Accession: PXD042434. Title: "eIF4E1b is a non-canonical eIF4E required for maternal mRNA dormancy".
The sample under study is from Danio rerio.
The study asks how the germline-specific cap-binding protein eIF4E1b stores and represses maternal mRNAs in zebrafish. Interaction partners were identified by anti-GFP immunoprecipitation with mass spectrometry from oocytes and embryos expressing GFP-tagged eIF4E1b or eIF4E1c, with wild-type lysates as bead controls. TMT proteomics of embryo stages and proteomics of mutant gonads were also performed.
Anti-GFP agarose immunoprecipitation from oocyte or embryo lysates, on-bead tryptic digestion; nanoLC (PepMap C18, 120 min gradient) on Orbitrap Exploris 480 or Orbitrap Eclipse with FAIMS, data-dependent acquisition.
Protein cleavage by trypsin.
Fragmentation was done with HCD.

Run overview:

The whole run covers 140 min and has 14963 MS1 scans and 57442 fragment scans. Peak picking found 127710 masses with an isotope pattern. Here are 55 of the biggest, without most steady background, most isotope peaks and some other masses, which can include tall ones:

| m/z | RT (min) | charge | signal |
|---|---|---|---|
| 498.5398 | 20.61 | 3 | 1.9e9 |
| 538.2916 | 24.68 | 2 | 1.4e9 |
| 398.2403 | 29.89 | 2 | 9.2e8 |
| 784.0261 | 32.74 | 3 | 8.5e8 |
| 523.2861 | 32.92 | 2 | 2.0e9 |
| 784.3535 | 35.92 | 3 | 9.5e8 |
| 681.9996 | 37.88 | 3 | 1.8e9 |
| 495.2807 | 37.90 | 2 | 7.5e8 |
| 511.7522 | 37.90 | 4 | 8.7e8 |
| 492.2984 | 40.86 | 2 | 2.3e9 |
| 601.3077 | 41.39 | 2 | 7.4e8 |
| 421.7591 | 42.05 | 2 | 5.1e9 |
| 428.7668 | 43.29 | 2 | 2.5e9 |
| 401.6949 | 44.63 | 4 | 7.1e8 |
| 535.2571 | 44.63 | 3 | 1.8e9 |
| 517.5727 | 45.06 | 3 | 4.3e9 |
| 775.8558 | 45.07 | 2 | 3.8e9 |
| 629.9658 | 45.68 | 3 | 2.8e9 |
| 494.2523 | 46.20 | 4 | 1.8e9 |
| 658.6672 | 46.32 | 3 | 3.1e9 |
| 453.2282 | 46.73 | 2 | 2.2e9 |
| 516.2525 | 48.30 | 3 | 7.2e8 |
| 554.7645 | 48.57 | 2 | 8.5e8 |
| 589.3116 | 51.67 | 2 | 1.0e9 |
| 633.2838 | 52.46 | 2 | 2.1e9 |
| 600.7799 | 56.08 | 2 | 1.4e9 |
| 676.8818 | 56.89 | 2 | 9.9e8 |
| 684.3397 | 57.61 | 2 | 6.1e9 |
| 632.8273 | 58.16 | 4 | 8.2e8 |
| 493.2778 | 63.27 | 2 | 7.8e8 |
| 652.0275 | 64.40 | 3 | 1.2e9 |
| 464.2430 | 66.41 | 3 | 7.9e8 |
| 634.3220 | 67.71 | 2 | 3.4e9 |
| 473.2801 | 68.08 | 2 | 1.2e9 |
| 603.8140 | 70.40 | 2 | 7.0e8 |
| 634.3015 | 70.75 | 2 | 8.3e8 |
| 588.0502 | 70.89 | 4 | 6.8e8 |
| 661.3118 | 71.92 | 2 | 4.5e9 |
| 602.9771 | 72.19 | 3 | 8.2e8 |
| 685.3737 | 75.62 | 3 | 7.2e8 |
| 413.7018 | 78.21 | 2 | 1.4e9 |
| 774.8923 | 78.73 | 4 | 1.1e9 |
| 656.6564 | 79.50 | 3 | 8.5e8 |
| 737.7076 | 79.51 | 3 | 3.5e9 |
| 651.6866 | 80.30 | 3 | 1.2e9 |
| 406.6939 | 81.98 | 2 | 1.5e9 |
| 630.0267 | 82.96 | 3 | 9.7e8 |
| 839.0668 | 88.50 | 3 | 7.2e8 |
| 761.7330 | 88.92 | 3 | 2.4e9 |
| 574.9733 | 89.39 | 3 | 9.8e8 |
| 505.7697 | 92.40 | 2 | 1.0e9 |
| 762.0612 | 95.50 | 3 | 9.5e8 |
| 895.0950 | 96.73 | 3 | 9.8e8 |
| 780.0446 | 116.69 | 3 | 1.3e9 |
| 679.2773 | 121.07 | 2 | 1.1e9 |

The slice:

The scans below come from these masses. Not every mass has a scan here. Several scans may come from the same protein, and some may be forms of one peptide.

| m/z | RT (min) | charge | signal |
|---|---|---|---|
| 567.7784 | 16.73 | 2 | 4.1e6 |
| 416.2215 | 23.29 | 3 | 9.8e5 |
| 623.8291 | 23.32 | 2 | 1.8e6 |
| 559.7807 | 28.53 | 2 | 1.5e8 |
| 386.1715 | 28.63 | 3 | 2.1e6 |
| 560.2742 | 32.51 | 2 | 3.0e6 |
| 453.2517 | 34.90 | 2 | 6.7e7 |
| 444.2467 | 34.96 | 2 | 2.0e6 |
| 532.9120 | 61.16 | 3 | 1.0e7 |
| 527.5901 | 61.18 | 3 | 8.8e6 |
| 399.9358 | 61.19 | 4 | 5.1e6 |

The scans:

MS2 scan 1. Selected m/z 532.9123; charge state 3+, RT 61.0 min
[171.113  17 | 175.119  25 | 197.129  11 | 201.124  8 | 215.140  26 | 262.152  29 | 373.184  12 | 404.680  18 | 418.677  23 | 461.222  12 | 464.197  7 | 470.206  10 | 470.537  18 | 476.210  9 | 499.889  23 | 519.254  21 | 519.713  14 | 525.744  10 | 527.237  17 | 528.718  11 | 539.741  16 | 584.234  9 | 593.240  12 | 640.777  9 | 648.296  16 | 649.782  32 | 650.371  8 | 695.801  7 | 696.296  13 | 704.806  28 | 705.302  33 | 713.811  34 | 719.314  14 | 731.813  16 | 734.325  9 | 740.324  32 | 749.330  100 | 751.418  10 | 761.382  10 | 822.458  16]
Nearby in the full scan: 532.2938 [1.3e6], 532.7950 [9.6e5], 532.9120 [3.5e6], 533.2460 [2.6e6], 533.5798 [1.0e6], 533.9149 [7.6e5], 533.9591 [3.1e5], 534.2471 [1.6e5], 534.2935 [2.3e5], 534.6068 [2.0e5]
Identified fragments:
749.330: y12++
713.811: y11++
705.302: y11-NH3++
649.782: y10++
740.324: y12-H2O++
262.152: y2
704.806: y11-H2O++
175.119: y1
499.889: y12+++
519.254: y4
171.113: b2
527.237: p-NH3+++
648.296: y5
519.713: y8-H2O++
593.240: y9++
373.184: y3-H2O
528.718: y8++
761.382: y6
640.777: y10-H2O++
584.234: y9-H2O++
476.210: y11+++
Candidate peptides:
1) VAQLEEQLEQESR, carrying a calcium ion in place of two protons (+37.947 Da) at an undetermined site: probable, 90%
Protein: Myosin-11a isoform X1 (myh11a, A0A8M9QFE6)

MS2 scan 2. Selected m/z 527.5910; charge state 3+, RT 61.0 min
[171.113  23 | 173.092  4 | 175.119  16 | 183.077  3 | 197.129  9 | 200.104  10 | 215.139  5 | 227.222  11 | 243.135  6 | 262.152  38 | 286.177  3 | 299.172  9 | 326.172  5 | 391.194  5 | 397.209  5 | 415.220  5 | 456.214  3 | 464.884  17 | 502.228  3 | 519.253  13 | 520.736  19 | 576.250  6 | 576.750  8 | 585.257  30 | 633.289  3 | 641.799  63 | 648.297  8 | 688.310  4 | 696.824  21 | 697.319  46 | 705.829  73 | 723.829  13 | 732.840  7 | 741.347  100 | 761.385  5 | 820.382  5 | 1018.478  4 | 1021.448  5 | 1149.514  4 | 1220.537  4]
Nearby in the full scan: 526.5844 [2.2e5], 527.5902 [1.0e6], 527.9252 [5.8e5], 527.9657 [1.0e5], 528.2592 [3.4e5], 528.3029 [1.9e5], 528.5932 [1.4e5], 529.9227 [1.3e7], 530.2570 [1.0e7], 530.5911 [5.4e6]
Relative to scan 1, this peptide measures about 15.96 Da lighter. Shared peaks include scan 1's b2, y1, y2, y4, y5 and y6. Moved by the same mass, divided by the ion's charge: that scan's y8++ to 520.736, y9++ to 585.257, y10++ to 641.799, y11++ to 705.829, y12++ to 741.347.
Identified fragments:
741.347: y12++
705.829: y11++
641.799: y10++
697.319: y11-NH3++
262.152: y2
585.257: y9++
171.113: b2
696.824: y11-H2O++
520.736: y8++
175.119: y1
519.253: y4
200.104: int. AQ
299.172: b3
648.297: y5
576.750: y9-NH3++
732.840: y12-NH3++
576.250: y9-H2O++
243.135: int. LE
820.382: b7
761.385: y6
215.139: int. LE-CO
391.194: y3
633.289: y10-NH3++
502.228: y4-NH3
Candidate peptides:
1) VAQLEEQLEQESR + a sodium ion in place of a proton (+21.982 Da) (site open): probable, 90%
Protein: Myosin-11a isoform X1 (myh11a, A0A8M9QFE6)

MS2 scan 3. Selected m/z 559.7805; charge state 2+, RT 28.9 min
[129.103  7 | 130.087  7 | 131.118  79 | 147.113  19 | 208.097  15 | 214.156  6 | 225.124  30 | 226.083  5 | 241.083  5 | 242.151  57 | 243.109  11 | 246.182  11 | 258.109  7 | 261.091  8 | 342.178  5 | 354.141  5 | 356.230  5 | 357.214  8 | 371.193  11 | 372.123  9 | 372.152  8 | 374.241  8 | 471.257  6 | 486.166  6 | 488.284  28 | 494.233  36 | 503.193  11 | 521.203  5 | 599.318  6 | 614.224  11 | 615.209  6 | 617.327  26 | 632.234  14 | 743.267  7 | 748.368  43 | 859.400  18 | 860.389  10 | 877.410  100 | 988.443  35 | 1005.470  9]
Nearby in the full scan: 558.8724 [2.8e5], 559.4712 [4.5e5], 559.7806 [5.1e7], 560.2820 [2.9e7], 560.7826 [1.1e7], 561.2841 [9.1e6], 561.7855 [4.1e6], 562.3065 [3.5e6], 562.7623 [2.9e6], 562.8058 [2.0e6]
Identified fragments:
877.410: y7
242.151: b2
748.368: y6
494.233: y8-H2O++
988.443: y8-NH3
225.124: b2-NH3
488.284: y4
617.327: y5
147.113: y1
859.400: y7-H2O
371.193: b3
243.109: int. NQ
503.193: int. MENQ
246.182: y2
860.389: y7-NH3
1005.470: y8
261.091: int. EM
372.152: int. ENQ
357.214: y3-NH3
374.241: y3
258.109: int. QE
130.087: y1-NH3
129.103: y1-H2O
214.156: a2
471.257: y4-NH3
599.318: y5-H2O
356.230: y3-H2O
342.178: int. NQV
354.141: int. ENQ-H2O
Candidate peptides:
1) LQEMENQVK: secure, 99%
Protein: Myosin-11a isoform X1 (myh11a, A0A8M9QFE6)

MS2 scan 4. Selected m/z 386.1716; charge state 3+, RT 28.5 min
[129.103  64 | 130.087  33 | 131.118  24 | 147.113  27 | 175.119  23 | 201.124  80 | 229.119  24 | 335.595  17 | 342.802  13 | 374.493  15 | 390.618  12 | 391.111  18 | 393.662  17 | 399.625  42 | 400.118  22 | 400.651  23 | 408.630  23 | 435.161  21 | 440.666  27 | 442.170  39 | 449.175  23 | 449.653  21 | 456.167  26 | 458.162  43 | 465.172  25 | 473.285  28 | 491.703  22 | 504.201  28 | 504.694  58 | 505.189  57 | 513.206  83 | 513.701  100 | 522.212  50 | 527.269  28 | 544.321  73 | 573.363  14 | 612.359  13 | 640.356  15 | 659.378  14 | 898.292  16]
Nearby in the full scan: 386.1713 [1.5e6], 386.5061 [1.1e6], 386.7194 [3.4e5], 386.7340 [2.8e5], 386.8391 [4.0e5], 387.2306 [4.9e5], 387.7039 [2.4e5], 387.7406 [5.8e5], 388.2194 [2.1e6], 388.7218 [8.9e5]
Identified fragments:
513.701: y8-NH3++
513.206: y8-H2O++
129.103: y1-H2O
522.212: y8++
130.087: y1-NH3
147.113: y1
449.175: y7-H2O++
393.662: y6++
Candidate peptides:
1) LQEMENQVK with a calcium ion in place of two protons (+37.947 Da) (unlocalised): outside chance, 25%
Protein: Myosin-11a isoform X1 (myh11a, A0A8M9QFE6), if the peptide is right

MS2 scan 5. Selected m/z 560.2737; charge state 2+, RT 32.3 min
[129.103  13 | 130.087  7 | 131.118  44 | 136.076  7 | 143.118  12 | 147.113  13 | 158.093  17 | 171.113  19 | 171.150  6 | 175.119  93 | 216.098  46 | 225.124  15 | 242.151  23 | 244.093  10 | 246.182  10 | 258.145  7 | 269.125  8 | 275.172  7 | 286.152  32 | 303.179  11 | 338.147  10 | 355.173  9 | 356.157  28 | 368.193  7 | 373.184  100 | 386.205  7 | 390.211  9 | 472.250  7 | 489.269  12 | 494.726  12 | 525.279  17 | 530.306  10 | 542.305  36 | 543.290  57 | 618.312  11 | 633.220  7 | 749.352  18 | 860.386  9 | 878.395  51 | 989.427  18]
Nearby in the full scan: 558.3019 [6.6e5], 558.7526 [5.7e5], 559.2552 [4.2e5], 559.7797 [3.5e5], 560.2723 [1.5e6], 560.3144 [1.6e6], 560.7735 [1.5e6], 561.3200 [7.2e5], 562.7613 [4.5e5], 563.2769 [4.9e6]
Compared with scan 3, this peptide measures about 0.99 Da heavier. Shared peaks include scan 3's b2, y1 and y2. Moved by the same mass: scan 3's y4 to 489.269, y5 to 618.312, y6 to 749.352, y7 to 878.395.
Identified fragments:
878.395: y7
242.151: b2
989.427: y8-NH3
749.352: y6
225.124: b2-NH3
129.103: y1-H2O
147.113: y1
489.269: y4
494.726: y8-H2O++
618.312: y5
246.182: y2
860.386: y7-H2O
130.087: y1-NH3
Candidate peptides:
1) LQEMENQ(+0.98)VK: uncertain, 55%
2) LQEMEN(+0.98)QVK: uncertain, 45%
The site of the modification is ambiguous.
Protein: Myosin-11a isoform X1 (myh11a, A0A8M9QFE6)

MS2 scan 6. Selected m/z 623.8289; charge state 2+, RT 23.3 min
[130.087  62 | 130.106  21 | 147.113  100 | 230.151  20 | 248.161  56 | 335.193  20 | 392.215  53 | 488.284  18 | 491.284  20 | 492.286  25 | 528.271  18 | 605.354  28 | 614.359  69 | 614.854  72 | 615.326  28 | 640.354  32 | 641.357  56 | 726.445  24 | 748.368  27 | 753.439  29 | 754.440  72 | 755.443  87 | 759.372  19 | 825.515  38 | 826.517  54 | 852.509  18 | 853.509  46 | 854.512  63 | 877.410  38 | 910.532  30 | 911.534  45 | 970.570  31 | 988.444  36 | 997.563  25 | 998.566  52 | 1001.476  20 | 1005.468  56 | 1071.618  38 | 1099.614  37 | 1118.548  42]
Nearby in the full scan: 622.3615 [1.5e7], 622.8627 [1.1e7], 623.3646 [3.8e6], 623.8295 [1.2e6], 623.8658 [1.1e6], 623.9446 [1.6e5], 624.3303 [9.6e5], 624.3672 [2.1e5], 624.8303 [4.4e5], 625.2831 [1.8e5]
Compared with scan 3, this peptide measures about 128.10 Da heavier. The peaks in common include scan 3's y1, y4, y6, y7 and y8.
Identified fragments:
147.113: y1
130.087: y1-NH3
1005.468: y8
1118.548: y9
877.410: y7
988.444: y8-NH3
748.368: y6
1001.476: b8
759.372: b6
488.284: y4
Candidate peptides:
1) KLQEMENQVK: secure, 99%
Protein: Myosin-11a isoform X1 (myh11a, A0A8M9QFE6)

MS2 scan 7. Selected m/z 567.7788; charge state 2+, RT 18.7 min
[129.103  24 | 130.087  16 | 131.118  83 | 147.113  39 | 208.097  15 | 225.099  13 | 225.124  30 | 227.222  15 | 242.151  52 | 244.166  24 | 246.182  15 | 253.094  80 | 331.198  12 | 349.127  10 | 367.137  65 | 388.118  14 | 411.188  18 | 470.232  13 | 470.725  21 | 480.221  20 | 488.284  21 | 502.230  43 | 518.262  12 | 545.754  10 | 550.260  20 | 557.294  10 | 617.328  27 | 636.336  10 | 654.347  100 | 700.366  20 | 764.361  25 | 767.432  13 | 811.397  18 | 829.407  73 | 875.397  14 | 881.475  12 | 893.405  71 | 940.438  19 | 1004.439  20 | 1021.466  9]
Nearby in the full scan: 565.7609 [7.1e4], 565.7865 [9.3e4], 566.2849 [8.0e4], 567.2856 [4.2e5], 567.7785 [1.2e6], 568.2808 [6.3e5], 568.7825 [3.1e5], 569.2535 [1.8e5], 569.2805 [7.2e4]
Relative to scan 3, the neutral mass is about 16.00 Da heavier. The peaks in common include that scan's b2, y1, y2, y4 and y5. Moved by the same mass: that scan's y6 to 764.361, y7 to 893.405, y8 to 1021.466.
Identified fragments:
829.407: y7-CH4SO
893.405: y7
242.151: b2
502.230: y8-H2O++
147.113: y1
225.124: b2-NH3
617.328: y5
764.361: y6
129.103: y1-H2O
488.284: y4
700.366: y6-CH4SO
1004.439: y8-NH3
130.087: y1-NH3
246.182: y2
875.397: y7-H2O
1021.466: y8
Candidate peptides:
1) LQEM(+15.99)ENQVK: secure, 99%
Protein: Myosin-11a isoform X1 (myh11a, A0A8M9QFE6)
Probable second peptide in the scan: DHNIPPESPK, charge 2, m/z 567.28; its peaks: y2 244.166, b2 253.094, y3 331.198, b3 367.137, b4 480.221, y5 557.294, y6 654.347, y7 767.432, y8 881.475

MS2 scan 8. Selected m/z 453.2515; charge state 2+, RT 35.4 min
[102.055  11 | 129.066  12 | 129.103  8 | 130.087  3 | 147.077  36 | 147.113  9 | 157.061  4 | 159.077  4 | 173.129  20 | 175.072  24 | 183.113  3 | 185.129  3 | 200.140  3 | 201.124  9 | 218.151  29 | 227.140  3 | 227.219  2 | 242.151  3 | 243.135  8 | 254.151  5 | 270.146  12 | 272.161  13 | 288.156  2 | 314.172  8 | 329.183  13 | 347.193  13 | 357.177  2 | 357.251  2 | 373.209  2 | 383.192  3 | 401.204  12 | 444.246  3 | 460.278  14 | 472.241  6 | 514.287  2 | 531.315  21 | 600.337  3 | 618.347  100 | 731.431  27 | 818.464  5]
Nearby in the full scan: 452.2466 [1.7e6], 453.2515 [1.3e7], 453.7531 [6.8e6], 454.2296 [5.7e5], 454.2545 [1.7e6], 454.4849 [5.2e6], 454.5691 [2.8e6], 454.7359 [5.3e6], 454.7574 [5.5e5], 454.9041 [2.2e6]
Identified fragments:
618.347: y6
147.077: a2
218.151: y2
731.431: y7
175.072: b2
531.315: y5
460.278: y4
272.161: int. ISA
329.183: y3-H2O
347.193: y3
270.146: b3-H2O
401.204: int. SALE
102.055: imm(E)
201.124: y2-NH3
147.113: y1
129.103: y1-H2O
314.172: int. ALE
243.135: int. LE
818.464: y8
254.151: int. ISA-H2O
157.061: b2-H2O
159.077: int. SA
200.140: y2-H2O
185.129: int. AL
130.087: y1-NH3
600.337: y6-H2O
444.246: p-H2O++
288.156: b3
357.177: b4-H2O
514.287: y5-NH3
Candidate peptides:
1) SSISALEAK: secure, 99%
Protein: Myosin-11a isoform X1 (myh11a, A0A8M9QFE6)

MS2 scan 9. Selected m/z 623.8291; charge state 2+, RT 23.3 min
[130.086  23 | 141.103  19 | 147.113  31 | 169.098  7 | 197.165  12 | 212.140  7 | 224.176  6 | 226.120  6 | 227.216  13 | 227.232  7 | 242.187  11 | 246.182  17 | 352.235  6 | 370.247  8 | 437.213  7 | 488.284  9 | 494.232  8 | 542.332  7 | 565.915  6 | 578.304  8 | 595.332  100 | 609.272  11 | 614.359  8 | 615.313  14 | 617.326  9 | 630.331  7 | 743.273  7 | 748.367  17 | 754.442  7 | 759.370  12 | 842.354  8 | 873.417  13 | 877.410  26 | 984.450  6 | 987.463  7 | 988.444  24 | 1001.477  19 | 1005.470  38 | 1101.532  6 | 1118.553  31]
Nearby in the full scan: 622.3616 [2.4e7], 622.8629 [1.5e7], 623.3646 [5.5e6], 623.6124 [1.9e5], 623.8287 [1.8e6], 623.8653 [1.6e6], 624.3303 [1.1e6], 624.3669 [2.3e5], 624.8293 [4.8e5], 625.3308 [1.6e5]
Same precursor as scan 6 and at about the same time. The peaks in common include scan 6's b6, b8, y1, y4, y6, y7, y8 and y9.
Identified fragments:
1005.470: y8
147.113: y1
1118.553: y9
877.410: y7
988.444: y8-NH3
130.086: y1-NH3
1001.477: b8
246.182: y2
748.367: y6
615.313: p-NH3++
873.417: b7
759.370: b6
242.187: b2
488.284: y4
617.326: y5
370.247: b3
494.232: y8-H2O++
437.213: b7++
987.463: y8-H2O
630.331: b5
1101.532: y9-NH3
984.450: b8-NH3
352.235: b3-H2O
224.176: b2-H2O
Candidate peptides:
1) KLQEMENQVK: secure, 99%
Protein: Myosin-11a isoform X1 (myh11a, A0A8M9QFE6)

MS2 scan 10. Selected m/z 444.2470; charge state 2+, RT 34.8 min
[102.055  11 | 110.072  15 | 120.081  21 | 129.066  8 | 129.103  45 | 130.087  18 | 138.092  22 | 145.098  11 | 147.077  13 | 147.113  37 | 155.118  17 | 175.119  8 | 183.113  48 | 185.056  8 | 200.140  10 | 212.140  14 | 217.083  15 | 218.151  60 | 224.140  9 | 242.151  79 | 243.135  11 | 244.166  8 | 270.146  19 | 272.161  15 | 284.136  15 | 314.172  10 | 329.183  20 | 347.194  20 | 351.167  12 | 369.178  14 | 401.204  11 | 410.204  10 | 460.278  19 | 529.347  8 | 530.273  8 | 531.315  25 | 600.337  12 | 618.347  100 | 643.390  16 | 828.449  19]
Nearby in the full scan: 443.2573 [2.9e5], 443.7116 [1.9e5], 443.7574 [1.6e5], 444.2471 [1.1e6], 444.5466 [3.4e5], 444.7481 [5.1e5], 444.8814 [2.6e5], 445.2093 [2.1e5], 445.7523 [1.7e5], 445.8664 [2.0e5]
Identified fragments:
618.347: y6
242.151: a3
218.151: y2
183.113: int. S(-18.01)I
129.103: y1-H2O
147.113: y1
531.315: y5
329.183: y3-H2O
347.194: y3
270.146: b3
460.278: y4
130.087: y1-NH3
155.118: int. S(-18.01)I-CO
272.161: int. ISA
600.337: y6-H2O
401.204: int. SALE
243.135: int. LE
102.055: imm(E)
410.204: b5-H2O
314.172: int. ALE
200.140: y2-H2O
129.066: a2
Candidate peptides:
1) SS(-18.01)ISALEAK: uncertain, 40%
2) S(-18.01)SISALEAK: uncertain, 40%
3) SSIS(-18.01)ALEAK: outside chance, 10%
The site of the modification is ambiguous.
Protein: Myosin-11a isoform X1 (myh11a, A0A8M9QFE6)

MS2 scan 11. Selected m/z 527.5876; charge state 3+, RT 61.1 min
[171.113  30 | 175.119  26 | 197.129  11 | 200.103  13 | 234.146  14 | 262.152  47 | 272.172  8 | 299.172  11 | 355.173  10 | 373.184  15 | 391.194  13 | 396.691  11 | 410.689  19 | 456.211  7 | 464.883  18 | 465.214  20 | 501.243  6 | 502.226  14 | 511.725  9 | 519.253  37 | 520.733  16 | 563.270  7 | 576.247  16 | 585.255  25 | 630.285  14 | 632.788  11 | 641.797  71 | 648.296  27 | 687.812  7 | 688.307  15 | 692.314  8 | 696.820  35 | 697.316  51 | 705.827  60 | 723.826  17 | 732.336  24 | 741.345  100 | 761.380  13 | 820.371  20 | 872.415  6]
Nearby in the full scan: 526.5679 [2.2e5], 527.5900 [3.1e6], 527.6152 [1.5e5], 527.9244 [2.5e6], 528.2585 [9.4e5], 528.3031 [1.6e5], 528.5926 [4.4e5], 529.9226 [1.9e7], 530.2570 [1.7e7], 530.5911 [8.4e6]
The same precursor as scan 2 and at about the same time. A modification may sit on another residue here, which would move the fragments between the two sites. Recurring here: that scan's y3, y4, y5, y6, y9++, y10++, y11++ and y12++.
Identified fragments:
741.345: y12++
641.797: y10++
705.827: y11++
697.316: y11-NH3++
262.152: y2
519.253: y4
696.820: y11-H2O++
171.113: b2
648.296: y5
175.119: y1
585.255: y9++
732.336: y12-H2O++
820.371: b7
576.247: y9-H2O++
373.184: y3-H2O
502.226: y4-NH3
630.285: y5-H2O
200.103: int. AQ
761.380: y6
391.194: y3
299.172: b3
632.788: y10-H2O++
692.314: b6
501.243: y4-H2O
872.415: y7-NH3
Candidate peptides:
1) VAQLEEQLEQESR + a sodium ion in place of a proton (+21.982 Da) (site open): probable, 90%
Protein: Myosin-11a isoform X1 (myh11a, A0A8M9QFE6)

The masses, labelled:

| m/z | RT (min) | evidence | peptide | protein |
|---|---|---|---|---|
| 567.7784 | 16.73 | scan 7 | LQEM(+15.99)ENQVK | myh11a |
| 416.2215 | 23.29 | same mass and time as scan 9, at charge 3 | KLQEMENQVK | myh11a |
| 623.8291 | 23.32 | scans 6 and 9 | KLQEMENQVK | myh11a |
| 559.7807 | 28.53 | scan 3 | LQEMENQVK | myh11a |
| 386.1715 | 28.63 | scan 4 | LQEMENQVK with a calcium ion in place of two protons (+37.947 Da); the site is not settled (only a guess) | myh11a, if the peptide is right |
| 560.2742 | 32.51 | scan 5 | LQEMENQ(+0.98)VK (site uncertain) | myh11a |
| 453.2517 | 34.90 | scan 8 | SSISALEAK | myh11a |
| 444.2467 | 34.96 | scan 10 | SS(-18.01)ISALEAK (site uncertain) | myh11a |
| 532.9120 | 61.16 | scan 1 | VAQLEEQLEQESR + a calcium ion in place of two protons (+37.947 Da) (site open) | myh11a |
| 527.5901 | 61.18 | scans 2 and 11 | VAQLEEQLEQESR + a sodium ion in place of a proton (+21.982 Da) (site open) | myh11a |
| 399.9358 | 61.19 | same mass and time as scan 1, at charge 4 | VAQLEEQLEQESR plus a calcium ion in place of two protons (+37.947 Da), site not determined | myh11a |

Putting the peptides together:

- Scans 1, 2, 3, 5, 6, 7, 8, 9, 10 and 11: 4 peptides of Myosin-11a isoform X1 (myh11a, A0A8M9QFE6). These scans cover residues 1807-1816 and 1821-1842 of its 1983 residues. Scan 4 may belong here too.